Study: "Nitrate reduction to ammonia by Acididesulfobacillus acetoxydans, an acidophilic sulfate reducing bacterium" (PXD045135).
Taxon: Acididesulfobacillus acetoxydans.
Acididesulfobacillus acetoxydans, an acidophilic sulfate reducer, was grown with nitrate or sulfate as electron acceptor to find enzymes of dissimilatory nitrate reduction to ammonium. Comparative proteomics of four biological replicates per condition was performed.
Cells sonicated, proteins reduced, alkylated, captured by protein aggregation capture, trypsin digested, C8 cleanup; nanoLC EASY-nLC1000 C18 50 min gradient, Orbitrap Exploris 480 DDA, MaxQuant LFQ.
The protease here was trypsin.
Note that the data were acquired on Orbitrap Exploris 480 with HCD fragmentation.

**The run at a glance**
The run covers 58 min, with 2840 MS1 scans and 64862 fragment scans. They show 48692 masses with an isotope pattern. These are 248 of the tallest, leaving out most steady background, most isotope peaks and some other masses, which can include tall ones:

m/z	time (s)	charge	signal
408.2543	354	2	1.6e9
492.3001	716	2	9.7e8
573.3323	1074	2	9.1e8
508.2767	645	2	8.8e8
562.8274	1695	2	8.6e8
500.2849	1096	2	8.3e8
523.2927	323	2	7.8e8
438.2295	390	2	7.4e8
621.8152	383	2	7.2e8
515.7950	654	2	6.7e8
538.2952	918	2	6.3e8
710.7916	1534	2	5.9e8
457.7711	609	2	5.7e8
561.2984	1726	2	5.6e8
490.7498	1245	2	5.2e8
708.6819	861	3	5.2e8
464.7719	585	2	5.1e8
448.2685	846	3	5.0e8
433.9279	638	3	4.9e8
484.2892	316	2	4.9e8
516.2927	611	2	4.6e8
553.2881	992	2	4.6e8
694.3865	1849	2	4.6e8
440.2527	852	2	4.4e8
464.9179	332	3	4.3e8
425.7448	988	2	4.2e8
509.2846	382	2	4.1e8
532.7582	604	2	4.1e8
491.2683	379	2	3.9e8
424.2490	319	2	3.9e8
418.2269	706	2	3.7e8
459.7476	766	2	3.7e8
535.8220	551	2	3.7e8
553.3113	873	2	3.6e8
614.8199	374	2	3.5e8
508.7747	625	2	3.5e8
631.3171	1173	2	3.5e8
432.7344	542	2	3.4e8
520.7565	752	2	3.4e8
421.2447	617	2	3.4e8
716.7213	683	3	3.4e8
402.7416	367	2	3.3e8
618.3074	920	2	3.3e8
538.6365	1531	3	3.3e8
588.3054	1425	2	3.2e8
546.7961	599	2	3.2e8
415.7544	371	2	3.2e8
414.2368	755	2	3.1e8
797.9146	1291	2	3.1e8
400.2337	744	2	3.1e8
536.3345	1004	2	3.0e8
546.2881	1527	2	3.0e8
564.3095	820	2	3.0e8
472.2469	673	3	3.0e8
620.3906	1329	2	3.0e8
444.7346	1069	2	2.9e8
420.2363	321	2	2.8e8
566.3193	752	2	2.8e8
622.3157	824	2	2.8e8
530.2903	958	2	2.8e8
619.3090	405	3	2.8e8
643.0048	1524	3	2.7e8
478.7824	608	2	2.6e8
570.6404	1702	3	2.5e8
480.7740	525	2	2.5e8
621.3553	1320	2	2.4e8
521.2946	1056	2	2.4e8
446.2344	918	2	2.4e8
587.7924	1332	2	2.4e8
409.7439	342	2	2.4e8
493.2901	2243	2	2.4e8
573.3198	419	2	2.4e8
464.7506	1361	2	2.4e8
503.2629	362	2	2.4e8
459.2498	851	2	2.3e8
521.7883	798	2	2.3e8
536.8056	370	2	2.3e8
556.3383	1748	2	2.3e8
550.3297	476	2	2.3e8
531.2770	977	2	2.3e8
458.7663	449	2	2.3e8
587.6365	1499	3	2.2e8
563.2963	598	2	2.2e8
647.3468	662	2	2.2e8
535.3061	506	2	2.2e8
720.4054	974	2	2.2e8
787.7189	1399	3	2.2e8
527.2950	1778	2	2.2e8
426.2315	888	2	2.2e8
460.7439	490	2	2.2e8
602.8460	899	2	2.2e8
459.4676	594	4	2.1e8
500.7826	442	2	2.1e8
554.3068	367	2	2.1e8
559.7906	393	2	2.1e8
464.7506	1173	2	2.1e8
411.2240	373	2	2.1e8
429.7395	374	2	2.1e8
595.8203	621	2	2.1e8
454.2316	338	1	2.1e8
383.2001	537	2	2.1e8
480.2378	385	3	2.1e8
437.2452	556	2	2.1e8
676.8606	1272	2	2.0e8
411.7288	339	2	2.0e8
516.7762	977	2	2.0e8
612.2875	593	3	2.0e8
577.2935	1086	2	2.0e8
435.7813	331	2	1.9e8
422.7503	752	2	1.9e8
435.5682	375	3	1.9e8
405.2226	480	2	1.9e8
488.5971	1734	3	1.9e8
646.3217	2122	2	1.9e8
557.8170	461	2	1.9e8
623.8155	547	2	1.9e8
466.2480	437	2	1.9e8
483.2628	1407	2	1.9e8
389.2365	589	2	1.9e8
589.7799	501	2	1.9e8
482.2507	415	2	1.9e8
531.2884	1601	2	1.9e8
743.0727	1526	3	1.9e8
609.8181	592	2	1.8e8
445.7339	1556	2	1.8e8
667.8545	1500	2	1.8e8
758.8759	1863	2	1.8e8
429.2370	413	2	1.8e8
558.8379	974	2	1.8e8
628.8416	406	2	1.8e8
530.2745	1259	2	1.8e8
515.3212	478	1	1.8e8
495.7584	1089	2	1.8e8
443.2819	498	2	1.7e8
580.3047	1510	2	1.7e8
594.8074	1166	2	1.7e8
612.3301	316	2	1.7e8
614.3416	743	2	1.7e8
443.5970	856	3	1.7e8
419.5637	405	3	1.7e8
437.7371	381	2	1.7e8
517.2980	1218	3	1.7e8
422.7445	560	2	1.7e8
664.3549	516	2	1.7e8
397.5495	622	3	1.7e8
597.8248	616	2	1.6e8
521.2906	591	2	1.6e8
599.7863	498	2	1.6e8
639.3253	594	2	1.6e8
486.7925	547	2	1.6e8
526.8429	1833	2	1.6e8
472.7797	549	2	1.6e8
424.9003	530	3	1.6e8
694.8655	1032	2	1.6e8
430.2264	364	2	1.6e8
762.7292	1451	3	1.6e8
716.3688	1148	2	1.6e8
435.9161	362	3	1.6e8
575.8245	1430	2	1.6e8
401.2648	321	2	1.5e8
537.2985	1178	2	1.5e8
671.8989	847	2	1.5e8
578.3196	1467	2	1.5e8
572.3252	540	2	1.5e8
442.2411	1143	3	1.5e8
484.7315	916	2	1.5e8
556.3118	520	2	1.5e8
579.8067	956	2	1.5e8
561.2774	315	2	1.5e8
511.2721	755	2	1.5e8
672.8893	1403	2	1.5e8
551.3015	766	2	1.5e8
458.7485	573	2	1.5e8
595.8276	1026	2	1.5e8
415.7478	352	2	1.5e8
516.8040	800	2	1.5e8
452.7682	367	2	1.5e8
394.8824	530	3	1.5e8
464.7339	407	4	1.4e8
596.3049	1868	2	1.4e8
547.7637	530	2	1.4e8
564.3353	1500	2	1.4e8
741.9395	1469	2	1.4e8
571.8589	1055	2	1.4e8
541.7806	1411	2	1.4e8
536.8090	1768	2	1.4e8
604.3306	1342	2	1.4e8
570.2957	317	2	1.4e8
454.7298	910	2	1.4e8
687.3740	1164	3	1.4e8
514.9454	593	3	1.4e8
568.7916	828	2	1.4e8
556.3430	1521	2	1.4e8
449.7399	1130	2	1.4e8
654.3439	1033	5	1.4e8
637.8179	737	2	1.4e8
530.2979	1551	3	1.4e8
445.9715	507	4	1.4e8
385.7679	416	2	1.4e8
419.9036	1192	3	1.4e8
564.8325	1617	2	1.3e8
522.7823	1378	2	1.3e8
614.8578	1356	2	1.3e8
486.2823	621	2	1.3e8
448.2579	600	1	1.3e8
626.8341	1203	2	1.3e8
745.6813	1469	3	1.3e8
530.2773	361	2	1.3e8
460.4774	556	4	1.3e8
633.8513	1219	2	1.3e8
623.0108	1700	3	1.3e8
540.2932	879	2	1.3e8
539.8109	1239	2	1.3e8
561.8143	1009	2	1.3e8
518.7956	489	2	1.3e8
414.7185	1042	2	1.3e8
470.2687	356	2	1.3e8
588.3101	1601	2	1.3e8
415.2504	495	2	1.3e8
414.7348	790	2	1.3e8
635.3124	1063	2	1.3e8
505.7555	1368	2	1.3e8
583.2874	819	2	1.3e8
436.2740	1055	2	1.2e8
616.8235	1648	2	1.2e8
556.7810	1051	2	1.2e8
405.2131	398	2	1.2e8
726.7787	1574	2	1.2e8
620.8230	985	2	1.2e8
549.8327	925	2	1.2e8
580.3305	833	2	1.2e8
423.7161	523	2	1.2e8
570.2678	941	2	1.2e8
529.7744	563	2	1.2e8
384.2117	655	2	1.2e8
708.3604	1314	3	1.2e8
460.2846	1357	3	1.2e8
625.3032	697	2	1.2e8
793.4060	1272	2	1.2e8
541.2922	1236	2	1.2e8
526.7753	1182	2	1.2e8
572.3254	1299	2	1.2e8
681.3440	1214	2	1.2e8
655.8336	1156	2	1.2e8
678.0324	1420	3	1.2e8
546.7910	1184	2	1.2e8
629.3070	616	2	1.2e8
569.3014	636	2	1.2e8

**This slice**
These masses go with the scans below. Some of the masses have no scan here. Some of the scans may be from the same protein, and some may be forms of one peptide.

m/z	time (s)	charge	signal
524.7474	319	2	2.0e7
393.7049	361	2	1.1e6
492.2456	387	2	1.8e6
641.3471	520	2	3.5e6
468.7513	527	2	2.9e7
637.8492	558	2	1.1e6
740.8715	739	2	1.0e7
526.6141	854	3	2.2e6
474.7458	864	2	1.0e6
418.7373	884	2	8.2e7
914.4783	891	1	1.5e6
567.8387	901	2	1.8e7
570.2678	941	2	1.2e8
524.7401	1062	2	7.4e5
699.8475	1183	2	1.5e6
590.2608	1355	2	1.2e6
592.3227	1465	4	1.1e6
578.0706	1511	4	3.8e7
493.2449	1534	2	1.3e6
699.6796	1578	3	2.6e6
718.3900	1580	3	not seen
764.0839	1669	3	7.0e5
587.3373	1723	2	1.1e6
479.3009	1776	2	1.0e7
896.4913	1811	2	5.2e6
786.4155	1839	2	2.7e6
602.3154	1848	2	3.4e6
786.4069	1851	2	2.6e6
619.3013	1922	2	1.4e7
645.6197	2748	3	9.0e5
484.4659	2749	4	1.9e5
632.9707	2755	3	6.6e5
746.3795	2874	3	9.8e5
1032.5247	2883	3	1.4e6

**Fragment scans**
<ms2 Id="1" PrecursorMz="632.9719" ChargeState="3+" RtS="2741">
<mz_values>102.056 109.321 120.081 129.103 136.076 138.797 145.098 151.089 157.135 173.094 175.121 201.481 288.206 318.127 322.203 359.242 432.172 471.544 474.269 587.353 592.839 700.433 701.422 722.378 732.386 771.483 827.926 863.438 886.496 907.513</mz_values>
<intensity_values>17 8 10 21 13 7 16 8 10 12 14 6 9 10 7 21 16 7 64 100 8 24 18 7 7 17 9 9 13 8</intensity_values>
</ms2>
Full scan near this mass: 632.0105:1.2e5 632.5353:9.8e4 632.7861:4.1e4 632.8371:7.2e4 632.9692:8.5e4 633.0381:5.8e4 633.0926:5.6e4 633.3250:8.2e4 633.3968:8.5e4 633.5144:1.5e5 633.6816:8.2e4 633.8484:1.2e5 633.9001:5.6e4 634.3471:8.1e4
Matched peaks: 175.121 is y1; 288.206 is y2; 359.242 is y3; 474.269 is y4; 587.353 is y5; 700.433 is y6; 771.483 is y7; 886.496 is y8; 318.127 is b2; 432.172 is b3; 102.056 is imm(E); 136.076 is imm(Y)
Candidate peptides:
  MWNYASEEDAILDALR (prob. 99%)

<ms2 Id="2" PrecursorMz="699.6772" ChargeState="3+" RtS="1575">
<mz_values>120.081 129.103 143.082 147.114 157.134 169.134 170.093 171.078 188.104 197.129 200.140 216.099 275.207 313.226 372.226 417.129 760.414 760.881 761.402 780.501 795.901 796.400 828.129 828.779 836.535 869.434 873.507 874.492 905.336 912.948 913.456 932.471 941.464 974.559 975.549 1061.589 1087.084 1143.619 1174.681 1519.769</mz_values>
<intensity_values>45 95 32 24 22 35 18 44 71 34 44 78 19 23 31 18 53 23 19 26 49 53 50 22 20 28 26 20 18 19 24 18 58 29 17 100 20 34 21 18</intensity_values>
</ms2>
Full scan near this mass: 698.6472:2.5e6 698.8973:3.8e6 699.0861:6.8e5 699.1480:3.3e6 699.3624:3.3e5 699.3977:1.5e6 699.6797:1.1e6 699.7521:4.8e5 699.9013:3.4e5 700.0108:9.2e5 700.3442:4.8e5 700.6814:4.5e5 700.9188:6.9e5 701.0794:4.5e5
Matched peaks: 147.114 is y1; 275.207 is y2; 873.507 is y7; 974.559 is y8; 1061.589 is y9; 1174.681 is y10; 1519.769 is y13; 795.901 is y14^2; 869.434 is y15^2; 912.948 is y16^2; 941.464 is y17^2; 216.099 is b2; 129.103 is y1-H2O; 905.336 is b9-H2O; 188.104 is a2; 417.129 is int ADDD; 120.081 is imm(F); 796.400 is y14^2 iso1; 913.456 is y16^2 iso1
Candidate peptides:
  NTGSFADDDISTINELEKK (prob. 99%)

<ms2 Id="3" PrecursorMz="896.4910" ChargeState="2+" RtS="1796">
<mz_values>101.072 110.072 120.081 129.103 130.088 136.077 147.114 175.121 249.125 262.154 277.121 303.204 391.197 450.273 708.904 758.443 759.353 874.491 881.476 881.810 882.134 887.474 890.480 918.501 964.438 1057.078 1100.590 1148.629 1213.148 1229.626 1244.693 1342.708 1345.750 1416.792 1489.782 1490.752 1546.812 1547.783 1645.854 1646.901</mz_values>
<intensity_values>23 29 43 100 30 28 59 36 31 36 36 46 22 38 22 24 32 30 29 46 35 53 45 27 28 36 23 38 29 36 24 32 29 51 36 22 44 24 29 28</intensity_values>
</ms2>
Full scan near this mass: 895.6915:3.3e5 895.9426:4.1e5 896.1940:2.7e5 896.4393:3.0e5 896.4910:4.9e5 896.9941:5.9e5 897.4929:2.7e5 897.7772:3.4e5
Matched peaks: 147.114 is y1; 303.204 is y3; 450.273 is y4; 918.501 is y8; 1244.693 is y11; 1345.750 is y12; 1416.792 is y13; 708.904 is y13^2; 758.443 is y14^2; 277.121 is b2; 874.491 is b8; 1100.590 is b10; 1229.626 is b11; 1342.708 is b12; 1489.782 is b13; 1546.812 is b14; 1645.854 is b15; 129.103 is y1-H2O; 130.088 is y1-NH3; 249.125 is a2; 887.474 is precursor-H2O^2; 120.081 is imm(F)
Candidate peptides:
  EFVATAVRPEEIFGVK (prob. 99%)

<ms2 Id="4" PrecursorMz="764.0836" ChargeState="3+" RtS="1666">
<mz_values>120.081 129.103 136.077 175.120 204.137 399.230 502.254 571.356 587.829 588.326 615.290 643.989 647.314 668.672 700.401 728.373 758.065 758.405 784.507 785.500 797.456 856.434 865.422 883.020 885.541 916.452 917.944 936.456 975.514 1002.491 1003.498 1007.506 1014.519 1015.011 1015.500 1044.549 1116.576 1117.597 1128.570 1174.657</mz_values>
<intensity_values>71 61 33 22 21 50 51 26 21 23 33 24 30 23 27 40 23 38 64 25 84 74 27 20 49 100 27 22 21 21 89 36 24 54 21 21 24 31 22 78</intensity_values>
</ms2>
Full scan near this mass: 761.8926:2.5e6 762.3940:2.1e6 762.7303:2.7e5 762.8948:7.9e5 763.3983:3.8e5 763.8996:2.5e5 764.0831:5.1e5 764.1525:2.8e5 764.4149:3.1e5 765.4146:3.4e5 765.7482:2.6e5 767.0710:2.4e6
Matched peaks: 204.137 is y2; 784.507 is y7; 885.541 is y8; 1174.657 is y11; 587.829 is y11^2; 615.290 is b5; 728.373 is b6; 856.434 is b7; 1003.498 is b8; 502.254 is b8^2; 1116.576 is b9; 129.103 is y1-H2O; 758.065 is precursor-H2O^3; 758.405 is precursor-NH3^3; 120.081 is imm(F); 588.326 is y11^2 iso1
Candidate peptides:
  SREQNLQFIGTMTPIKLEGK (prob. 90%)

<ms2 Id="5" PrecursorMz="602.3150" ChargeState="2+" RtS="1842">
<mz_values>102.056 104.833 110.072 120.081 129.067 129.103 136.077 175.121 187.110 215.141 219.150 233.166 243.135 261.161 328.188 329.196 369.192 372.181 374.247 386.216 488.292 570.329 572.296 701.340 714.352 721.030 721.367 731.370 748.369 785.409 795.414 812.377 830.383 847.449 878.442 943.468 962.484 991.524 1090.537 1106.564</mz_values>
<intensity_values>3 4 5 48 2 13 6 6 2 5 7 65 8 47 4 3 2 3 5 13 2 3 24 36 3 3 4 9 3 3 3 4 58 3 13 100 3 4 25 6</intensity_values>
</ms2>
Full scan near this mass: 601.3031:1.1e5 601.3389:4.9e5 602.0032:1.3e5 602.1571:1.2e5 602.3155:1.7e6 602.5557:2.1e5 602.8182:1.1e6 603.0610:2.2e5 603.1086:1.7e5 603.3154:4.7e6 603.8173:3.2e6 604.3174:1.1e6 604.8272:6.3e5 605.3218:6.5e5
Matched peaks: 175.121 is y1; 329.196 is y3; 386.216 is y4; 572.296 is y5; 701.340 is y6; 830.383 is y7; 943.468 is y8; 1090.537 is y9; 261.161 is b2; 374.247 is b3; 369.192 is y4-NH3; 812.377 is y7-H2O; 233.166 is a2; 215.141 is int LE-CO; 243.135 is int LE; 372.181 is int LEE; 102.056 is imm(E); 120.081 is imm(F)
Candidate peptides:
  IFLEEWGGPR (prob. 99%)

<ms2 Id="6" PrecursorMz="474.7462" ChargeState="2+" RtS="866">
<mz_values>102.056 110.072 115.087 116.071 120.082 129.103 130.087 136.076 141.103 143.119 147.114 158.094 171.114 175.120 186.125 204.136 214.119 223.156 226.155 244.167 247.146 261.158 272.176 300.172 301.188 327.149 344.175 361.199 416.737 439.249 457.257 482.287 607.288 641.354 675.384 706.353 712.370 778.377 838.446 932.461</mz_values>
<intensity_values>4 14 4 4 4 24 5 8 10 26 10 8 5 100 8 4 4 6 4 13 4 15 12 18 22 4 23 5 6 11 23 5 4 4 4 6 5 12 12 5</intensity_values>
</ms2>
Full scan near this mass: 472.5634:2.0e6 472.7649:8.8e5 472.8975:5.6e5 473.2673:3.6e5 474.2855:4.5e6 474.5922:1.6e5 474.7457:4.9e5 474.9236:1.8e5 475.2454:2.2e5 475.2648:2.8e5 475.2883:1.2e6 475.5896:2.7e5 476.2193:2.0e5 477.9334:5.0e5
Matched peaks: 147.114 is y1; 204.136 is y2; 301.188 is y3; 778.377 is y7; 171.114 is b2; 129.103 is y1-H2O; 130.087 is y1-NH3; 186.125 is y2-H2O; 143.119 is a2; 120.082 is imm(F)
Candidate peptides:
  GINTFDPGK (prob. 99%)

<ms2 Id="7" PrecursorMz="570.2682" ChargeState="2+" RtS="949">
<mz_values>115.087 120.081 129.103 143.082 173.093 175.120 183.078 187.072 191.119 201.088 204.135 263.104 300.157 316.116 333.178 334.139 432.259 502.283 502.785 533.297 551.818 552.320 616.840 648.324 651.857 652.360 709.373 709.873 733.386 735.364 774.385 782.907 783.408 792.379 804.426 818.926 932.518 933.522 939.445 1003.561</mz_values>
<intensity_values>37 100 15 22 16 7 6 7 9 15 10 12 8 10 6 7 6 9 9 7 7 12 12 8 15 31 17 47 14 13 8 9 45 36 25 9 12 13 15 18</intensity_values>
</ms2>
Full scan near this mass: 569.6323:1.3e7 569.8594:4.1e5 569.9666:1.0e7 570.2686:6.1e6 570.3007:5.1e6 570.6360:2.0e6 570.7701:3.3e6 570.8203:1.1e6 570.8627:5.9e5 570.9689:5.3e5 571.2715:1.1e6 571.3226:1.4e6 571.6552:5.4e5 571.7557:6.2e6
Matched peaks: 204.135 is y2; 333.178 is y3; 533.297 is y5; 648.324 is y6; 792.379 is y8; 939.445 is y9; 201.088 is b2; 129.103 is y1-H2O; 183.078 is b2-H2O; 173.093 is a2; 300.157 is int LEG; 120.081 is imm(F)
Candidate peptides:
  EAFGSDSLEGK (prob. 99%)
Probable co-eluting peptide: AAFDAEVAKATAEKER/3 at m/z 569.63, with 143.082 is b2; 175.120 is y1; 432.259 is y3; 733.386 is y6; 804.426 is y7; 932.518 is y8; 1003.561 is y9

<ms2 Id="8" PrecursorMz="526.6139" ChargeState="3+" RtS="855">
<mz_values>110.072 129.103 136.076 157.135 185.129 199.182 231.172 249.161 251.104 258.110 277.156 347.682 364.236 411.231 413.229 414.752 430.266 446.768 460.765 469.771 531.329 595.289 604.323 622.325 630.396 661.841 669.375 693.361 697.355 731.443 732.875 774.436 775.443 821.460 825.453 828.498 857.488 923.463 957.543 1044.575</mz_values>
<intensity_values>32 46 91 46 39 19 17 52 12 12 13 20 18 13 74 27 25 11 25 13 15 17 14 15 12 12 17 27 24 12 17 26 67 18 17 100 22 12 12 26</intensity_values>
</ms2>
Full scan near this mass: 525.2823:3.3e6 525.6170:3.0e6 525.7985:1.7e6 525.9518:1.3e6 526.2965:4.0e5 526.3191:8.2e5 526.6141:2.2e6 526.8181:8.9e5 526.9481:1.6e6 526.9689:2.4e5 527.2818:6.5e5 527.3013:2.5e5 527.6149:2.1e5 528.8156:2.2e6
Matched peaks: 531.329 is y4; 630.396 is y5; 731.443 is y6; 828.498 is y7; 414.752 is y7^2; 957.543 is y8; 1044.575 is y9; 604.323 is y10^2; 661.841 is y11^2; 697.355 is y12^2; 732.875 is y13^2; 185.129 is b2; 129.103 is y1-H2O; 157.135 is a2; 251.104 is int YS; 258.110 is int AAD; 136.076 is imm(Y)
Candidate peptides:
  LAADYSEPTVVREK (prob. 99%)
Probable co-eluting peptide: LLHEEAKVL/2 at m/z 526.31, with 231.172 is y2; 364.236 is b3; 622.325 is b5; 693.361 is b6; 821.460 is b7; 825.453 is y7

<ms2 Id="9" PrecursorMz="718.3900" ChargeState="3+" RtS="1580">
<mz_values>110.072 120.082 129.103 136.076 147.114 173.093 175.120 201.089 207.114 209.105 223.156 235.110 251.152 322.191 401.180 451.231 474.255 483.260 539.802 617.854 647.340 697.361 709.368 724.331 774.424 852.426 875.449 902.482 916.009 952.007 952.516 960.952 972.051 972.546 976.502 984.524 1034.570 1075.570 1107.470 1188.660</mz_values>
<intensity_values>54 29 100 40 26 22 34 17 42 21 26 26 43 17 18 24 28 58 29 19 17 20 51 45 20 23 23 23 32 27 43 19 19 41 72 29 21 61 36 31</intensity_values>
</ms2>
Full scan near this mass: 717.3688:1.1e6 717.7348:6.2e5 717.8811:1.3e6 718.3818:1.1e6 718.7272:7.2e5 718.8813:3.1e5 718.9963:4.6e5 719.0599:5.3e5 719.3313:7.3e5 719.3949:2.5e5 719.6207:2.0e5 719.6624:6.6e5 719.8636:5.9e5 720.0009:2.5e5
Matched peaks: 147.114 is y1; 647.340 is y6; 875.449 is y8; 976.502 is y9; 1075.570 is y10; 1188.660 is y11; 952.007 is y18^2; 251.152 is b2; 724.331 is b7; 852.426 is b8; 483.260 is b9^2; 539.802 is b10^2; 129.103 is y1-H2O; 474.255 is b9-H2O^2; 223.156 is a2; 173.093 is int EA-CO; 201.089 is int EA; 110.072 is imm(H); 952.516 is y18^2 iso1
Candidate peptides:
  HLTDEGAKLIVTDINSEAVK (prob. 99%)

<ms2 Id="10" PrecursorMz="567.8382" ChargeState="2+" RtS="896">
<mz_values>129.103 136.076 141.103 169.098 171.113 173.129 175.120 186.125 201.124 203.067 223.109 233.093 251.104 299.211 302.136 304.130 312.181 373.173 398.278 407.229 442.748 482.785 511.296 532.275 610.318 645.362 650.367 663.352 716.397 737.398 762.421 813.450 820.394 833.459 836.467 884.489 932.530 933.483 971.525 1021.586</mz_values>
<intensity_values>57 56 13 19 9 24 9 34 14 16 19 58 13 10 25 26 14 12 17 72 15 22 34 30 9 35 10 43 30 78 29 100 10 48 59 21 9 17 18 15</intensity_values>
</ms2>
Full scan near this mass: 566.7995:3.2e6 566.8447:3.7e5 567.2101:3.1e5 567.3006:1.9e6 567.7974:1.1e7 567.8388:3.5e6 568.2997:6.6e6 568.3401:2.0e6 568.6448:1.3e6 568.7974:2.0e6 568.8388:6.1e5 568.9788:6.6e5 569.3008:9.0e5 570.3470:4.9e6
Matched peaks: 175.120 is y1; 650.367 is y5; 737.398 is y6; 836.467 is y7; 482.785 is y8^2; 1021.586 is y9; 511.296 is y9^2; 171.113 is b2; 299.211 is b3; 398.278 is b4
Candidate peptides:
  IGKVSNTFLR (prob. 99%)
Probable co-eluting peptide: YSAPALGEAAGK/2 at m/z 567.80, with 251.104 is b2; 532.275 is y6; 645.362 is y7; 716.397 is y8; 813.450 is y9; 884.489 is y10; 971.525 is y11

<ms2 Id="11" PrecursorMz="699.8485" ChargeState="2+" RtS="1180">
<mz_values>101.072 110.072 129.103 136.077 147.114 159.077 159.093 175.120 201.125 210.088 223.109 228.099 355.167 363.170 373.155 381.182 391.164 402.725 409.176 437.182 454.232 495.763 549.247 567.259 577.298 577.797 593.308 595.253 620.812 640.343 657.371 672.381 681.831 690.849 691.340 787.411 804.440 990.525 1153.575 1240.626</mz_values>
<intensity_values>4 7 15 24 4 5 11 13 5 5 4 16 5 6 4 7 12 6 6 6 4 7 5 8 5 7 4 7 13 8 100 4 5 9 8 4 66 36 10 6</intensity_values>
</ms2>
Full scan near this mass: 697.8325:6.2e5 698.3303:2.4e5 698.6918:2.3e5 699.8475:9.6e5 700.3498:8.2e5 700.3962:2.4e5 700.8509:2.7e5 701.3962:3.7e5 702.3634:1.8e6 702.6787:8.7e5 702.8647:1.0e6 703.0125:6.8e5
Matched peaks: 175.120 is y1; 657.371 is y5; 804.440 is y6; 402.725 is y6^2; 990.525 is y7; 495.763 is y7^2; 1153.575 is y8; 577.298 is y8^2; 1240.626 is y9; 620.812 is y9^2; 159.077 is b2; 409.176 is b4; 595.253 is b5; 640.343 is y5-NH3; 787.411 is y6-NH3; 228.099 is b3-H2O; 391.164 is b4-H2O; 381.182 is a4; 567.259 is a5; 690.849 is precursor-H2O^2; 691.340 is precursor-NH3^2; 437.182 is int SYW; 101.072 is imm(Q); 136.077 is imm(Y); 159.093 is imm(W)
Candidate peptides:
  GTSYWFPKQER (prob. 99%)

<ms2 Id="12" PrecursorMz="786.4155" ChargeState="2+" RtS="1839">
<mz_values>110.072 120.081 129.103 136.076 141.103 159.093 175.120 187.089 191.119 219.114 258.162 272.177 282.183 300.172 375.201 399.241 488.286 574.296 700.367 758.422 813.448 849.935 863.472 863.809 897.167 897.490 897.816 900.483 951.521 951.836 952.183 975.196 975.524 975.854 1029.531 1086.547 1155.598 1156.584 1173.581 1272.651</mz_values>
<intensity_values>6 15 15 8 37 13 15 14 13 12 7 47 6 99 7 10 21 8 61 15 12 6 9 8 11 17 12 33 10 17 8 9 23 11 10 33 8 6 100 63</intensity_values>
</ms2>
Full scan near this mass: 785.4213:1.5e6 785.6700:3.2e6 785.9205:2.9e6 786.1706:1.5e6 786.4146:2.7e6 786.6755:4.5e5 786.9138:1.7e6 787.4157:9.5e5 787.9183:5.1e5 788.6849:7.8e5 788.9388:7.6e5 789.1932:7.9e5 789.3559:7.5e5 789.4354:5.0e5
Matched peaks: 175.120 is y1; 375.201 is y3; 488.286 is y4; 700.367 is y6; 813.448 is y7; 900.483 is y8; 1029.531 is y9; 1086.547 is y10; 1173.581 is y11; 1272.651 is y12; 300.172 is b2; 399.241 is b3; 272.177 is a2; 159.093 is imm(W)
Candidate peptides:
  LWVSGESLPDIAER (prob. 99%)

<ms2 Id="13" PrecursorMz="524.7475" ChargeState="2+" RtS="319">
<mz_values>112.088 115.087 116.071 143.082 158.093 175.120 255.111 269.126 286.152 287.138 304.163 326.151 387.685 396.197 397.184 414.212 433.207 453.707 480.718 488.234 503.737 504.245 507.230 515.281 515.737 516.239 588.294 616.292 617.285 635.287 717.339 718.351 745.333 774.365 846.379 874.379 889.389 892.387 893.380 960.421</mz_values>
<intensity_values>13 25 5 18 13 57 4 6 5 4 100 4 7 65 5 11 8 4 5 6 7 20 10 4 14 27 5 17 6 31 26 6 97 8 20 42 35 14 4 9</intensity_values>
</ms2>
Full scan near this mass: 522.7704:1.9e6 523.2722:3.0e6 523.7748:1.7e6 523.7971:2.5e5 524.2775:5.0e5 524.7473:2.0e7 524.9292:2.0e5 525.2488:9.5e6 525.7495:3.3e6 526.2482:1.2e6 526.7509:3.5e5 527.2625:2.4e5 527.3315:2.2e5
Matched peaks: 175.120 is y1; 304.163 is y2; 433.207 is y3; 504.245 is y4; 635.287 is y5; 396.197 is y6^2; 453.707 is y7^2; 143.082 is b2; 414.212 is b4; 616.292 is b6; 745.333 is b7; 874.379 is b8; 158.093 is y1-NH3; 286.152 is y2-H2O; 287.138 is y2-NH3; 774.365 is y6-NH3; 387.685 is y6-NH3^2; 889.389 is y7-NH3; 960.421 is y8-NH3; 480.718 is y8-NH3^2; 397.184 is b4-NH3; 115.087 is a2; 588.294 is a6; 717.339 is a7; 846.379 is a8; 515.737 is precursor-H2O^2; 516.239 is precursor-NH3^2; 488.234 is int RMAE; 112.088 is imm(R-NH3)
Candidate peptides:
  AADRMAEER (prob. 99%)

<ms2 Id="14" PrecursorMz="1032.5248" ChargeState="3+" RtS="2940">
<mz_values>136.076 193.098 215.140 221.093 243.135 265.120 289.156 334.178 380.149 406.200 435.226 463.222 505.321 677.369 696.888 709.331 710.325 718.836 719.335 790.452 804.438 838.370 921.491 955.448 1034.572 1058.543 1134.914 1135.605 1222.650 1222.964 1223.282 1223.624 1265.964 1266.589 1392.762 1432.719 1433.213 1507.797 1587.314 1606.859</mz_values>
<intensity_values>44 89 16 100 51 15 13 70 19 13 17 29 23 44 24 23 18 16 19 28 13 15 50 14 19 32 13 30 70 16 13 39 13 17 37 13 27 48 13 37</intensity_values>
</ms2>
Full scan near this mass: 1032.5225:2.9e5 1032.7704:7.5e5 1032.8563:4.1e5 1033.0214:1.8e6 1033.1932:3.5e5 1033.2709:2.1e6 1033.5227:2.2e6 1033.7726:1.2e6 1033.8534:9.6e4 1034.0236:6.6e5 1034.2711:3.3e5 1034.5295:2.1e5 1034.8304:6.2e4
Matched peaks: 709.331 is y6; 838.370 is y7; 136.076 is imm(Y)
Candidate peptides:
  GILYAPDYVINAGGVINVADELEGYNAER (prob. 60%)
  something unlisted (prob. 40%)
Probable co-eluting peptide: GYLEYTDLPLVSHDFNGNQASSIVDGLSTIMLGDKMVK/4 at m/z 1032.77, with 221.093 is b2; 334.178 is b3; 463.222 is b4; 677.369 is y6; 790.452 is y7; 921.491 is y8; 1034.572 is y9; 1222.650 is y11; 1392.762 is y13; 1606.859 is y15

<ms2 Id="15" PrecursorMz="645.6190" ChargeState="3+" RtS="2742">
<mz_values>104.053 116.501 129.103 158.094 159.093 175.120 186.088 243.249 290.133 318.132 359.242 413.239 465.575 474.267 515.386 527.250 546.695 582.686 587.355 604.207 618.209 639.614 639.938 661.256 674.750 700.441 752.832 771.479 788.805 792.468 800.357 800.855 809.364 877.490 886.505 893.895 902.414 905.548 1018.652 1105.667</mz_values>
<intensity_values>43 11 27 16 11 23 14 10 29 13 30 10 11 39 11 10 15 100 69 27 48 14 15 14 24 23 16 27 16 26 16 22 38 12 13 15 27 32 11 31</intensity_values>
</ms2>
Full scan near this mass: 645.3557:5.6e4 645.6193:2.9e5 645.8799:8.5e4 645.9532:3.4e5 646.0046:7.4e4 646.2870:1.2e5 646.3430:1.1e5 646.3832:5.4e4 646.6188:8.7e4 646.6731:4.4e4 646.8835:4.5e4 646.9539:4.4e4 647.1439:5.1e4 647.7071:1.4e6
Compared with scan 1, the neutral mass is about 37.94 Da heavier. The peaks in common include scan 1's b2, y1, y3, y4, y5, y6, y7 and y8.
Matched peaks: 175.120 is y1; 359.242 is y3; 474.267 is y4; 587.355 is y5; 700.441 is y6; 771.479 is y7; 886.505 is y8; 527.250 is y9^2; 809.364 is y14^2; 902.414 is y15^2; 318.132 is b2; 158.094 is y1-NH3; 800.357 is y14-H2O^2; 800.855 is y14-NH3^2; 893.895 is y15-NH3^2; 290.133 is a2; 639.614 is precursor-H2O^3; 639.938 is precursor-NH3^3; 104.053 is imm(M); 159.093 is imm(W)
Candidate peptides:
  MWNYASEEDAILDALR with a calcium ion in place of two protons (+37.947 Da) (unlocalised) (prob. 90%)

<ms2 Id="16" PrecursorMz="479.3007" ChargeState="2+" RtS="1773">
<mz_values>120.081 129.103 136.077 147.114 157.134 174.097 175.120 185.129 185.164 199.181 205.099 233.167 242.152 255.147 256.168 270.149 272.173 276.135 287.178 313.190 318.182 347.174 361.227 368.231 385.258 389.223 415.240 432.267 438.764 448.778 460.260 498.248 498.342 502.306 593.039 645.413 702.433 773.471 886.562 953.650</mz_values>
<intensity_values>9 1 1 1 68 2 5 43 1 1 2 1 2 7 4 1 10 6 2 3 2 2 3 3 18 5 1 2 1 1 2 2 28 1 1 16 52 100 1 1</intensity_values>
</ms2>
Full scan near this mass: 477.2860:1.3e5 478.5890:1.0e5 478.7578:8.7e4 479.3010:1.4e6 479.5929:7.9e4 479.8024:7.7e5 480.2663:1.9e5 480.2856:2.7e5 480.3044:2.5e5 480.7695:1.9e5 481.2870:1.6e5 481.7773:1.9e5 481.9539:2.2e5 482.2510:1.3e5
Matched peaks: 175.120 is y1; 272.173 is y2; 385.258 is y3; 498.342 is y4; 645.413 is y5; 702.433 is y6; 773.471 is y7; 886.562 is y8; 185.129 is b2; 256.168 is b3; 313.190 is b4; 460.260 is b5; 255.147 is y2-NH3; 368.231 is y3-NH3; 157.134 is a2; 205.099 is int GF; 242.152 is int LAG; 276.135 is int AGF; 318.182 is int GFI; 389.223 is int LAGF; 120.081 is imm(F)
Candidate peptides:
  ALAGFILPR (prob. 99%)

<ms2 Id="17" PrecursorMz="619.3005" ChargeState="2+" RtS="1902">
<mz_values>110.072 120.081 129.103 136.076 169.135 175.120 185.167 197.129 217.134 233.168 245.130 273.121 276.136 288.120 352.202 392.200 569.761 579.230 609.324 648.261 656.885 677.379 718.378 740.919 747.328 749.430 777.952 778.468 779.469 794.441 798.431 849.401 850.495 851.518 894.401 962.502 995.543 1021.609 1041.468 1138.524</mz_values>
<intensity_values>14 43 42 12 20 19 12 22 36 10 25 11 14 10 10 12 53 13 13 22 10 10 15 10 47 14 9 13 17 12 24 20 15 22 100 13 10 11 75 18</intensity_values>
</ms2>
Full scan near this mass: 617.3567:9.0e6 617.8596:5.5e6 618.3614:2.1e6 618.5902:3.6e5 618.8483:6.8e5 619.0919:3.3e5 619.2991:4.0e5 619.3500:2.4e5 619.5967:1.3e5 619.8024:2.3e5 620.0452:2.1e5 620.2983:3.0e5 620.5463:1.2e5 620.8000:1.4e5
Matched peaks: nothing assigned
Candidate peptides: not identified

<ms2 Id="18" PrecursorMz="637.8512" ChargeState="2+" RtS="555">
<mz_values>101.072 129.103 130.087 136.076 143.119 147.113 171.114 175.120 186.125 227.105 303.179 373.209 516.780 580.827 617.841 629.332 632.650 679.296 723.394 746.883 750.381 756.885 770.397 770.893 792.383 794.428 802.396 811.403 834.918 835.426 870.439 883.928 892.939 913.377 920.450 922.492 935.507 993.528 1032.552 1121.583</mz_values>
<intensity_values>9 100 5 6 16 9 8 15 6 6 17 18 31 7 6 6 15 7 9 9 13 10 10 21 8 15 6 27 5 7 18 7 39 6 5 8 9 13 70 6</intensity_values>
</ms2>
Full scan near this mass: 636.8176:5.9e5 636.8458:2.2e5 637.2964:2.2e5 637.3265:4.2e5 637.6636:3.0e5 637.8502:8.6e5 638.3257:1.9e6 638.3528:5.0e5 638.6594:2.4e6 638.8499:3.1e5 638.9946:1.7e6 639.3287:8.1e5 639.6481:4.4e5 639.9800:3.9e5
Matched peaks: 175.120 is y1; 750.381 is y6; 935.507 is y8; 1032.552 is y9; 516.780 is y9^2; 580.827 is y10^2; 629.332 is precursor-NH3^2
Candidate peptides:
  GGKPGKFELADR (prob. 90%)
Probable co-eluting peptide: KYEEELQAQAGRHPEK/3 at m/z 638.32, with 147.113 is y1; 373.209 is y3; 679.296 is b5; 723.394 is y6; 792.383 is b6; 794.428 is y7; 922.492 is y8; 993.528 is y9; 1121.583 is y10

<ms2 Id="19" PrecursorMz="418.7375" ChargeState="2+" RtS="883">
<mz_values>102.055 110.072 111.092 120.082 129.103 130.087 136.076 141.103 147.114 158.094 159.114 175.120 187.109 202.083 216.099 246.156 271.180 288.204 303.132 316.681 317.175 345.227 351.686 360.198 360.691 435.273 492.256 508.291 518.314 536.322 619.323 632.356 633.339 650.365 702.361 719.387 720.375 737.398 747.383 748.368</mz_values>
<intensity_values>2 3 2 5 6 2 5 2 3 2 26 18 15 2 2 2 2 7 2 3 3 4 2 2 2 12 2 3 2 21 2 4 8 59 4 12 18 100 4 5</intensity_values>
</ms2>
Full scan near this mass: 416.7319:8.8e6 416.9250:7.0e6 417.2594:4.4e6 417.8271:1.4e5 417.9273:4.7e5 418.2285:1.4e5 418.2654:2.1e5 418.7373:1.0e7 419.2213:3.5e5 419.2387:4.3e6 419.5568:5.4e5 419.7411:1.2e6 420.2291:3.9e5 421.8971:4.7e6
Relative to scan 10, the neutral mass is about 298.20 Da lighter. The peaks in common include that scan's y1, y5 and y6.
Matched peaks: 175.120 is y1; 288.204 is y2; 435.273 is y3; 536.322 is y4; 650.365 is y5; 737.398 is y6; 187.109 is b2; 158.094 is y1-NH3; 271.180 is y2-NH3; 518.314 is y4-H2O; 632.356 is y5-H2O; 633.339 is y5-NH3; 316.681 is y5-H2O^2; 317.175 is y5-NH3^2; 719.387 is y6-H2O; 720.375 is y6-NH3; 360.198 is y6-H2O^2; 360.691 is y6-NH3^2; 159.114 is a2; 202.083 is int SN; 216.099 is int NT; 303.132 is int SNT; 120.082 is imm(F)
Candidate peptides:
  VSNTFLR (prob. 99%)
Probable co-eluting peptide: FREVSEYVAR/3 at m/z 419.22, with 246.156 is y2; 345.227 is y3; 508.291 is y4; 619.323 is b5; 748.368 is b6

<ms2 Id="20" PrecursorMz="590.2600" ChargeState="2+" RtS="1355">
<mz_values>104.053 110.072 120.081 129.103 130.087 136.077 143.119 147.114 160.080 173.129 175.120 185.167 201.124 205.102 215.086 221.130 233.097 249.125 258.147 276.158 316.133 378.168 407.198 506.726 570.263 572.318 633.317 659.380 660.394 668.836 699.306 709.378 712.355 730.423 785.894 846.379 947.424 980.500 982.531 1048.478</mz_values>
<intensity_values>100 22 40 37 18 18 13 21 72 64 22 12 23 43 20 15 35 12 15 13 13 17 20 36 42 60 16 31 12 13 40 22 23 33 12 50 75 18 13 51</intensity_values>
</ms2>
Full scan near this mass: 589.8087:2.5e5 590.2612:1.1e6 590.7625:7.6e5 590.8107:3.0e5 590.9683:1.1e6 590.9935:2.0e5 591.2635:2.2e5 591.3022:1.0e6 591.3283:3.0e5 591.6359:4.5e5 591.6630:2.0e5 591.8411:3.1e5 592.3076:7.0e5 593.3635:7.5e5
Matched peaks: 147.114 is y1; 276.158 is y2; 407.198 is y3; 570.263 is y4; 699.306 is y5; 846.379 is y6; 947.424 is y7; 1048.478 is y8; 233.097 is b2; 129.103 is y1-H2O; 130.087 is y1-NH3; 258.147 is y2-H2O; 215.086 is b2-H2O; 316.133 is b3-H2O; 205.102 is a2; 221.130 is int TF-CO; 249.125 is int TF; 378.168 is int TFE; 104.053 is imm(M); 120.081 is imm(F); 136.077 is imm(Y)
Candidate peptides:
  MTTFEYMEK (prob. 99%)

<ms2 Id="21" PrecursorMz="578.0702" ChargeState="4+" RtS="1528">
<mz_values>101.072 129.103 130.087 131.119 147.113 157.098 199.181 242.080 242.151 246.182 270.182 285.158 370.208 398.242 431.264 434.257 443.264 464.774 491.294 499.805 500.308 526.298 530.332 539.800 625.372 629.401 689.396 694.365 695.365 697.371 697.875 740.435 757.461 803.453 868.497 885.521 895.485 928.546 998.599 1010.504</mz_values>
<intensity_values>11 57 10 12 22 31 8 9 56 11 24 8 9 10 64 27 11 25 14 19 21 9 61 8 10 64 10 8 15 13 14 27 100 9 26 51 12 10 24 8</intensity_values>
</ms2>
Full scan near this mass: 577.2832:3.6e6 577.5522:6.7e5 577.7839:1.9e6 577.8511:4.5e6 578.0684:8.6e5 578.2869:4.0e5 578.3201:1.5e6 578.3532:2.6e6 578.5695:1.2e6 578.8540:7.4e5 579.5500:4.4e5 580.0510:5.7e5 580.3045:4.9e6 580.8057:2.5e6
Matched peaks: 689.396 is y6; 803.453 is y7; 539.800 is b10^2; 697.371 is b13^2; 697.875 is b13^2 iso1
Candidate peptides:
  HLTDEGAKLIVTDINSEAVKR (prob. 60%)
  something unlisted (prob. 40%)
Probable co-eluting peptide: GVLQQVVGQVK/2 at m/z 577.85, with 147.113 is y1; 157.098 is b2; 246.182 is y2; 270.182 is b3; 398.242 is b4; 431.264 is y4; 526.298 is b5; 530.332 is y5; 625.372 is b6; 629.401 is y6; 757.461 is y7; 885.521 is y8; 998.599 is y9

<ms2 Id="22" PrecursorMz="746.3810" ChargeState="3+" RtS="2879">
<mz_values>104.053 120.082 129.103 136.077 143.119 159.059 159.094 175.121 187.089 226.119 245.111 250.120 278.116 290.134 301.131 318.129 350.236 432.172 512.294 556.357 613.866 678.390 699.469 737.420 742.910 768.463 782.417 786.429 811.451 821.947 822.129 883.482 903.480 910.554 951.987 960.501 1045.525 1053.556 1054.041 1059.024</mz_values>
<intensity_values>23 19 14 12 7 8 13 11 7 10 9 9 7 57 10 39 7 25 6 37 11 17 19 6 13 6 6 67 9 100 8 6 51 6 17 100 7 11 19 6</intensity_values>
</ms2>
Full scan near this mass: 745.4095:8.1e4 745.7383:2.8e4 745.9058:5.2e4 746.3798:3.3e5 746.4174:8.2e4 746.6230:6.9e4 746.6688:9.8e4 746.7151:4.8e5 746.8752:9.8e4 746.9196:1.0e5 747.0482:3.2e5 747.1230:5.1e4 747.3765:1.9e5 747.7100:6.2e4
Compared with scan 1, this peptide measures about 340.23 Da heavier. The peaks in common include that scan's b2, b3 and y1. Moved by the same mass: scan 1's y3 to 699.469 (y6 here).
Matched peaks: 175.121 is y1; 699.469 is y6; 350.236 is y6^2; 556.357 is y10^2; 613.866 is y11^2; 678.390 is y12^2; 742.910 is y13^2; 786.429 is y14^2; 821.947 is y15^2; 903.480 is y16^2; 960.501 is y17^2; 318.129 is b2; 432.172 is b3; 910.554 is y8-NH3; 951.987 is y17-NH3^2; 290.134 is a2; 250.120 is int NY-CO; 278.116 is int NY; 301.131 is int WN; 104.053 is imm(M); 136.077 is imm(Y); 159.094 is imm(W)
Candidate peptides:
  MWNYASEEDAILDALRLAR (prob. 99%)

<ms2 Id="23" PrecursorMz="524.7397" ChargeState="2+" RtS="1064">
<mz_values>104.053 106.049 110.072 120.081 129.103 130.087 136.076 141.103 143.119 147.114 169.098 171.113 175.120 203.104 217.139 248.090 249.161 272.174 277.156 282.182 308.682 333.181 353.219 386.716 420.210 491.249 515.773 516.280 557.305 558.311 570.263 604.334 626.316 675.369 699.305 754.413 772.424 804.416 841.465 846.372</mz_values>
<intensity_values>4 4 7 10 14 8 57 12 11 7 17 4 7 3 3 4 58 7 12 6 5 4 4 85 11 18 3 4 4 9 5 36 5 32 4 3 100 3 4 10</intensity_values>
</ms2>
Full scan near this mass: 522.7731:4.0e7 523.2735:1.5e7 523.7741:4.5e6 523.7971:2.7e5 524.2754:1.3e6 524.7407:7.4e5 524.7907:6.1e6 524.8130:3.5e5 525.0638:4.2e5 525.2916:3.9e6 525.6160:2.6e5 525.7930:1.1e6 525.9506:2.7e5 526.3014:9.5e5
Against scan 20, this peptide measures about 131.04 Da lighter. Recurring here: scan 20's y1, y4, y5 and y6.
Matched peaks: 147.114 is y1; 570.263 is y4; 699.305 is y5; 846.372 is y6; 203.104 is b2; 129.103 is y1-H2O; 130.087 is y1-NH3; 104.053 is imm(M); 120.081 is imm(F); 136.076 is imm(Y)
Candidate peptides:
  TTFEYMEK (prob. 99%)
Probable co-eluting peptide: YLPALASGEK/2 at m/z 524.79, with 277.156 is b2; 333.181 is y3; 420.210 is y4; 491.249 is y5; 604.334 is y6; 675.369 is y7; 772.424 is y8

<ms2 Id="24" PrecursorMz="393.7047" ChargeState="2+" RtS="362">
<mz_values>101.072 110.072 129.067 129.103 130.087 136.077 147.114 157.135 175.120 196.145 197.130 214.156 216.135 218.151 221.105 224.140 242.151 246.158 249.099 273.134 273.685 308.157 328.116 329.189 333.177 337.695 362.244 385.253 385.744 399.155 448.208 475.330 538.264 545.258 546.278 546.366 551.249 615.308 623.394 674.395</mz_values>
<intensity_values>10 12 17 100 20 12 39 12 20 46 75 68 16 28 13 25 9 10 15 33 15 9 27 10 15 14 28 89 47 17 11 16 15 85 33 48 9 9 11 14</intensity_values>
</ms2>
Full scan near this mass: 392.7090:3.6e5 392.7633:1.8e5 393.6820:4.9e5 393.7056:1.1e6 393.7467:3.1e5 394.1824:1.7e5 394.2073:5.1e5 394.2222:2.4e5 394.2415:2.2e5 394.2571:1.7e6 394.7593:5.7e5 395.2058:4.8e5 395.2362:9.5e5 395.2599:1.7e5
Matched peaks: 147.114 is y1; 218.151 is y2; 333.177 is y3; 448.208 is y4; 545.258 is y5; 273.134 is y5^2; 242.151 is b2; 129.103 is y1-H2O; 130.087 is y1-NH3; 224.140 is b2-H2O; 551.249 is b5-H2O; 101.072 is a1; 214.156 is a2; 328.116 is int PDD; 399.155 is int PDDA
Candidate peptides:
  QIPDDAK (prob. 99%)

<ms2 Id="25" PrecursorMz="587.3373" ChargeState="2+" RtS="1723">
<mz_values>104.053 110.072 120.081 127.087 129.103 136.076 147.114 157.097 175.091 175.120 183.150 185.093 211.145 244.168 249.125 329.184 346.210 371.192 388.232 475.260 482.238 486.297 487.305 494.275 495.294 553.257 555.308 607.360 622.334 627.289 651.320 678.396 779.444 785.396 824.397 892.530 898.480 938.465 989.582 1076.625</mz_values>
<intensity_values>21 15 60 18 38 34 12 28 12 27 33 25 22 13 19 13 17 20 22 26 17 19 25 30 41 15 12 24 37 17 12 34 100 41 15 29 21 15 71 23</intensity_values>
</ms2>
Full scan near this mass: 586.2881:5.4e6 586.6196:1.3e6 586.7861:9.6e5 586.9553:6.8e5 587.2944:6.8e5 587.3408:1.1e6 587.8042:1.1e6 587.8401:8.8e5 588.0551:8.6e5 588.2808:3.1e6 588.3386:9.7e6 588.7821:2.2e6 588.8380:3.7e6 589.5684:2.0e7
Matched peaks: 175.120 is y1; 494.275 is y4; 607.360 is y5; 678.396 is y6; 779.444 is y7; 892.530 is y8; 989.582 is y9; 495.294 is y9^2; 1076.625 is y10; 185.093 is b2; 157.097 is a2; 183.150 is int PL-CO; 211.145 is int PL; 136.076 is imm(Y)
Candidate peptides:
  PSPLTALGVYR (prob. 99%)

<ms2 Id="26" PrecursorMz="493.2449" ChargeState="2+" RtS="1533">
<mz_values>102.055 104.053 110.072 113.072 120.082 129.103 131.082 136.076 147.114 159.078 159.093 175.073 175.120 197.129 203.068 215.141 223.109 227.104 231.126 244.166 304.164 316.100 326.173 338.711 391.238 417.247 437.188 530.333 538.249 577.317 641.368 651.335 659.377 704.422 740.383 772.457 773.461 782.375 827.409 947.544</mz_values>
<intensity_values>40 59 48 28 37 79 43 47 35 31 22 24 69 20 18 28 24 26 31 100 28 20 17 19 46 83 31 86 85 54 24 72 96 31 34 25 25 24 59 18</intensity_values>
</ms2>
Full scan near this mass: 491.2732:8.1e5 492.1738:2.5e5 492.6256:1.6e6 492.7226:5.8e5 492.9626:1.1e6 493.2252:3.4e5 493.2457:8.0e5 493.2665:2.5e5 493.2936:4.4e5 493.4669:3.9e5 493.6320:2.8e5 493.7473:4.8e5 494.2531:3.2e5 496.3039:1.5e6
Relative to scan 11, this peptide measures about 413.21 Da lighter. The peaks in common include that scan's b2. Shifted by that mass: scan 11's y5 to 244.166 (y2 here), y6 to 391.238 (y3 here), y7 to 577.317 (y4 here), y8 to 740.383 (y5 here), y9 to 827.409 (y6 here).
Matched peaks: 147.114 is y1; 244.166 is y2; 391.238 is y3; 577.317 is y4; 740.383 is y5; 827.409 is y6; 159.078 is b2; 129.103 is y1-H2O; 131.082 is a2; 437.188 is int SYW; 120.082 is imm(F); 136.076 is imm(Y); 159.093 is imm(W)
Candidate peptides:
  GTSYWFPK (prob. 99%)
Probable co-eluting peptide: IKHPEVLEILER/3 at m/z 492.63, with 175.120 is y1; 304.164 is y2; 417.247 is y3; 530.333 is y4; 659.377 is y5; 772.457 is y6

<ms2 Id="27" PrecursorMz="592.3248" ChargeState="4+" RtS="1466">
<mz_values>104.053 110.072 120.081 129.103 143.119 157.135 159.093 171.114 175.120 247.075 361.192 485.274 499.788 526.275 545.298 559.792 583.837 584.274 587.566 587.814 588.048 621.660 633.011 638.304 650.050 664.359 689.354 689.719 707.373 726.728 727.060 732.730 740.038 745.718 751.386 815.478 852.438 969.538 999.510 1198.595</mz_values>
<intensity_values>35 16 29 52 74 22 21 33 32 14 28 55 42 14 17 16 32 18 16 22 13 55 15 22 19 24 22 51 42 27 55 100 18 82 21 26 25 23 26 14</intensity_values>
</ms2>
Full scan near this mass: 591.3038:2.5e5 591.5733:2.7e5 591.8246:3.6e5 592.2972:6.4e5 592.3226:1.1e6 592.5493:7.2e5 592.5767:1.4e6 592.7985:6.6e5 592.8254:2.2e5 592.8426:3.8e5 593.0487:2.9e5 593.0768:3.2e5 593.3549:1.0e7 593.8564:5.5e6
Matched peaks: 175.120 is y1; 499.788 is y7^2; 633.011 is y15^3; 689.719 is y17^3; 732.730 is y18^3; 171.114 is b2; 583.837 is b11^2; 143.119 is a2; 587.814 is precursor-H2O^4; 159.093 is imm(W)
Candidate peptides:
  AVEGLVDRVQVSDVREPWRR (prob. 80%)
  something unlisted (prob. 20%)
Probable co-eluting peptide: ALFTLTSSESK/2 at m/z 592.32, with 638.304 is y6; 751.386 is y7; 852.438 is y8; 999.510 is y9

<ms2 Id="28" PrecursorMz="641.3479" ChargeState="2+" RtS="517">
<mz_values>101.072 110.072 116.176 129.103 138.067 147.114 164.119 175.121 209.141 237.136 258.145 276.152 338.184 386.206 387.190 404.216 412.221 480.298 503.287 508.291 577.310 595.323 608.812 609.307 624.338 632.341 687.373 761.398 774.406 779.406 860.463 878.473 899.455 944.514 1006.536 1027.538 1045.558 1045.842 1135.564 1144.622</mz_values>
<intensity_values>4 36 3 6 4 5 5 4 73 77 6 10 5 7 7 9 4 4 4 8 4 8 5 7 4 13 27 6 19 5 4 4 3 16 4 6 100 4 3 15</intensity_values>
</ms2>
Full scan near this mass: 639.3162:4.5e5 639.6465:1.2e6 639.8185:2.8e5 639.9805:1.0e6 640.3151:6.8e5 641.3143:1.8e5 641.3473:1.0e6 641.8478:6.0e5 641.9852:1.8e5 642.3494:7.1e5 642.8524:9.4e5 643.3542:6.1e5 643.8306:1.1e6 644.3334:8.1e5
Matched peaks: 147.114 is y1; 276.152 is y2; 404.216 is y3; 503.287 is y4; 687.373 is y6; 774.406 is y7; 944.514 is y9; 1045.558 is y10; 1144.622 is y11; 237.136 is b2; 338.184 is b3; 508.291 is b5; 595.323 is b6; 779.406 is b8; 878.473 is b9; 1006.536 is b10; 1135.564 is b11; 129.103 is y1-H2O; 258.145 is y2-H2O; 386.206 is y3-H2O; 387.190 is y3-NH3; 1027.538 is y10-H2O; 577.310 is b6-H2O; 761.398 is b8-H2O; 860.463 is b9-H2O; 209.141 is a2; 480.298 is a5; 632.341 is precursor-H2O^2; 412.221 is int PSVQ; 101.072 is imm(Q); 110.072 is imm(H)
Candidate peptides:
  HVTGLSPSVQEK (prob. 99%)

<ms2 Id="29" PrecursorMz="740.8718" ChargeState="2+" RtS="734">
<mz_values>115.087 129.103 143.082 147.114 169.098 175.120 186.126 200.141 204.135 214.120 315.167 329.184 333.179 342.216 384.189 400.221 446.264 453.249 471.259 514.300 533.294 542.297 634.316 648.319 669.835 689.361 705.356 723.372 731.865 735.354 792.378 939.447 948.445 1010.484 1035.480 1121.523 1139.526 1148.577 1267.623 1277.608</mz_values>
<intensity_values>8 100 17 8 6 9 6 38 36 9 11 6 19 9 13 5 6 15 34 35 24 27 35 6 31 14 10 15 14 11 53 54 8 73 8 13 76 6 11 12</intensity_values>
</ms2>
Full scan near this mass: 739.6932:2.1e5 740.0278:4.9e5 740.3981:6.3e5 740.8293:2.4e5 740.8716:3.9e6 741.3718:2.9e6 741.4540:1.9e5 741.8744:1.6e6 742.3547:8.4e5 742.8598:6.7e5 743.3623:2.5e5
Relative to scan 7, the neutral mass is about 341.21 Da heavier. Shared peaks include scan 7's y2, y3, y5, y6, y8 and y9. Shifted by that mass: that scan's b2 to 542.297 (b6 here).
Matched peaks: 147.114 is y1; 204.135 is y2; 333.179 is y3; 446.264 is y4; 533.294 is y5; 648.319 is y6; 735.354 is y7; 792.378 is y8; 939.447 is y9; 1010.484 is y10; 1139.526 is y11; 1267.623 is y12; 634.316 is y12^2; 669.835 is y13^2; 705.356 is y14^2; 143.082 is b2; 214.120 is b3; 342.216 is b4; 471.259 is b5; 542.297 is b6; 689.361 is b7; 948.445 is b10; 1035.480 is b11; 1277.608 is b13; 129.103 is y1-H2O; 315.167 is y3-H2O; 1121.523 is y11-H2O; 453.249 is b5-H2O; 115.087 is a2; 186.126 is a3; 514.300 is a6; 731.865 is precursor-H2O^2; 200.141 is int AK; 329.184 is int AKE; 400.221 is int AAKE
Candidate peptides:
  AAAKEAFGSDSLEGK (prob. 99%)

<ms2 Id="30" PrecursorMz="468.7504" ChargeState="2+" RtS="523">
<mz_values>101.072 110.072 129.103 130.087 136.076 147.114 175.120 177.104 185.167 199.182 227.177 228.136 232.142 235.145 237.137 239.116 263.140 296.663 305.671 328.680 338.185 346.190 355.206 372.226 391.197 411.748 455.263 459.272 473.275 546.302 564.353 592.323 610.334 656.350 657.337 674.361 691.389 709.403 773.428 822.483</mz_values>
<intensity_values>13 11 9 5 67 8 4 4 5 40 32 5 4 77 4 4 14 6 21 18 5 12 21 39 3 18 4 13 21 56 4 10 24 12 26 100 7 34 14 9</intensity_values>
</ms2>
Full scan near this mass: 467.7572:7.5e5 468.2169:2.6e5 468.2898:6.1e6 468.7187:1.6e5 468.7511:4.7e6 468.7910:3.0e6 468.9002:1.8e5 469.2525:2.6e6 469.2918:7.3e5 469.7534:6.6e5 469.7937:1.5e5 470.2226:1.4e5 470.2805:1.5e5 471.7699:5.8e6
Matched peaks: 175.120 is y1; 232.142 is y2; 346.190 is y3; 459.272 is y4; 546.302 is y5; 674.361 is y6; 773.428 is y7; 263.140 is b2; 391.197 is b3; 656.350 is y6-H2O; 657.337 is y6-NH3; 328.680 is y6-H2O^2; 235.145 is a2; 228.136 is int VQ; 101.072 is imm(Q); 136.076 is imm(Y)
Candidate peptides:
  YVQSLNGR (prob. 99%)
Probable co-eluting peptide: ILVHTPGAK/2 at m/z 468.29, with 147.114 is y1; 227.177 is b2; 372.226 is y4; 473.275 is y5; 564.353 is b5; 610.334 is y6; 709.403 is y7; 822.483 is y8

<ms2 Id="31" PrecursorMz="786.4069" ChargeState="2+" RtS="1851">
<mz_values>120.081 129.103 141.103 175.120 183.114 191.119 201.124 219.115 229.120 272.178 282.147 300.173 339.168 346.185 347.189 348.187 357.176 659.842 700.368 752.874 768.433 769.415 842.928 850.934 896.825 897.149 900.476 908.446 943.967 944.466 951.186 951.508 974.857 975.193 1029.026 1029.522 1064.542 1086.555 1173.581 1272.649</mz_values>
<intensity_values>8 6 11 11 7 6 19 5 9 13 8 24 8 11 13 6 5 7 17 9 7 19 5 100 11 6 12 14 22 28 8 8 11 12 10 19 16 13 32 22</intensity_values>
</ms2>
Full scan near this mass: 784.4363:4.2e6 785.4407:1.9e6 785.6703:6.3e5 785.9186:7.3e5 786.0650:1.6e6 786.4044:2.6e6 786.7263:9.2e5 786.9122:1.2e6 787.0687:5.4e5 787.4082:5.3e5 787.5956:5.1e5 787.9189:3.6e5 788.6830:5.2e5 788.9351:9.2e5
The same precursor as scan 12 and at about the same time. Shared peaks include scan 12's b2, y1, y6, y8, y9, y10, y11 and y12.
Matched peaks: 175.120 is y1; 700.368 is y6; 900.476 is y8; 1029.522 is y9; 1086.555 is y10; 1173.581 is y11; 1272.649 is y12; 300.173 is b2; 951.508 is b9-H2O; 272.178 is a2
Candidate peptides:
  LWVSGESLPDIAER (prob. 90%)

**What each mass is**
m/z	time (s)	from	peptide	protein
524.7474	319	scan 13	AADRMAEER	Leucine dehydrogenase (A0A8S0WGR4)
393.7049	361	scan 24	QIPDDAK	Peptidase M20 domain-containing protein 2 (A0A8S0WLV0)
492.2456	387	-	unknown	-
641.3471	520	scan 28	HVTGLSPSVQEK	RNA polymerase sigma factor 54 interaction domain protein (A0A8S0W7C9)
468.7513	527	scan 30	YVQSLNGR	Leucine dehydrogenase (A0A8S0WGR4)
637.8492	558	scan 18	GGKPGKFELADR	RNA polymerase sigma factor 54 interaction domain protein (A0A8S0W7C9)
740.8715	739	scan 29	AAAKEAFGSDSLEGK	Leucine dehydrogenase (A0A8S0WGR4)
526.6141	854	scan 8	LAADYSEPTVVREK	HEAT repeat protein (A0A8S0Y3U3)
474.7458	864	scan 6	GINTFDPGK	RNA polymerase sigma factor (A0A8S0VX47)
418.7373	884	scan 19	VSNTFLR	Leucine dehydrogenase (A0A8S0WGR4)
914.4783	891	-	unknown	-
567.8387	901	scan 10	IGKVSNTFLR	Leucine dehydrogenase (A0A8S0WGR4)
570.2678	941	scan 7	EAFGSDSLEGK	Leucine dehydrogenase (A0A8S0WGR4)
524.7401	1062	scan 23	TTFEYMEK	Leucine dehydrogenase (A0A8S0WGR4)
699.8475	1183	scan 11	GTSYWFPKQER	L-galactonate transporter (A0A8S0Y2J1)
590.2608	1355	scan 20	MTTFEYMEK	Leucine dehydrogenase (A0A8S0WGR4)
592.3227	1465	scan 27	AVEGLVDRVQVSDVREPWRR (uncertain)	HEAT repeat protein (A0A8S0Y3U3), if the peptide is right
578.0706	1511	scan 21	HLTDEGAKLIVTDINSEAVKR (uncertain)	Leucine dehydrogenase (A0A8S0WGR4), if the peptide is right
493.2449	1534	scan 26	GTSYWFPK	L-galactonate transporter (A0A8S0Y2J1)
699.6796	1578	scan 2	NTGSFADDDISTINELEKK	RNA polymerase sigma factor 54 interaction domain protein (A0A8S0W7C9)
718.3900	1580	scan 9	HLTDEGAKLIVTDINSEAVK	Leucine dehydrogenase (A0A8S0WGR4)
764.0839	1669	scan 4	SREQNLQFIGTMTPIKLEGK	RNA polymerase sigma factor 54 interaction domain protein (A0A8S0W7C9)
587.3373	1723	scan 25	PSPLTALGVYR	Leucine dehydrogenase (A0A8S0WGR4)
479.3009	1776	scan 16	ALAGFILPR	HEAT repeat protein (A0A8S0Y3U3)
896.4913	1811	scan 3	EFVATAVRPEEIFGVK	Leucine dehydrogenase (A0A8S0WGR4)
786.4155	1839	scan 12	LWVSGESLPDIAER	HEAT repeat protein (A0A8S0Y3U3)
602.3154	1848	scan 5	IFLEEWGGPR	HEAT repeat protein (A0A8S0Y3U3)
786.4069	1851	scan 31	LWVSGESLPDIAER	HEAT repeat protein (A0A8S0Y3U3)
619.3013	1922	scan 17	unknown	-
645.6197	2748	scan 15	MWNYASEEDAILDALR + a calcium ion in place of two protons (+37.947 Da) (site open)	Leucine dehydrogenase (A0A8S0WGR4)
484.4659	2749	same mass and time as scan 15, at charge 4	MWNYASEEDAILDALR plus a calcium ion in place of two protons (+37.947 Da), site not determined	Leucine dehydrogenase (A0A8S0WGR4)
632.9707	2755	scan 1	MWNYASEEDAILDALR	Leucine dehydrogenase (A0A8S0WGR4)
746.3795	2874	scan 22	MWNYASEEDAILDALRLAR	Leucine dehydrogenase (A0A8S0WGR4)
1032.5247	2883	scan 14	GILYAPDYVINAGGVINVADELEGYNAER (uncertain)	Leucine dehydrogenase (A0A8S0WGR4), if the peptide is right

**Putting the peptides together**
- Scans 1, 3, 7, 9, 10, 13, 15, 19, 20, 22, 23, 25, 29 and 30: 13 peptides of Leucine dehydrogenase (DEACI_2530, A0A8S0WGR4). These scans cover residues 1-9, 45-63, 102-109, 146-156, 160-174, 191-210, 215-230, 334-342 and 346-355 of its 355 residues. Scans 14 and 21 may belong here too.
- Scans 2, 4, 18 and 28: 4 peptides of RNA polymerase sigma factor 54 interaction domain protein (DEACI_1252, A0A8S0W7C9). These scans cover residues 242-261, 377-388, 491-502 and 547-565 of its 618 residues.
- Scans 5, 8, 12, 16 and 31: 4 peptides of HEAT repeat protein (DEACI_2826, A0A8S0Y3U3). These scans cover residues 24-33, 117-130, 285-293 and 436-449 of its 460 residues. Scan 27 may belong here too.
- Scans 11 and 26: 2 peptides of L-galactonate transporter (DEACI_1538, A0A8S0Y2J1). These scans cover residues 129-139 of its 434 residues.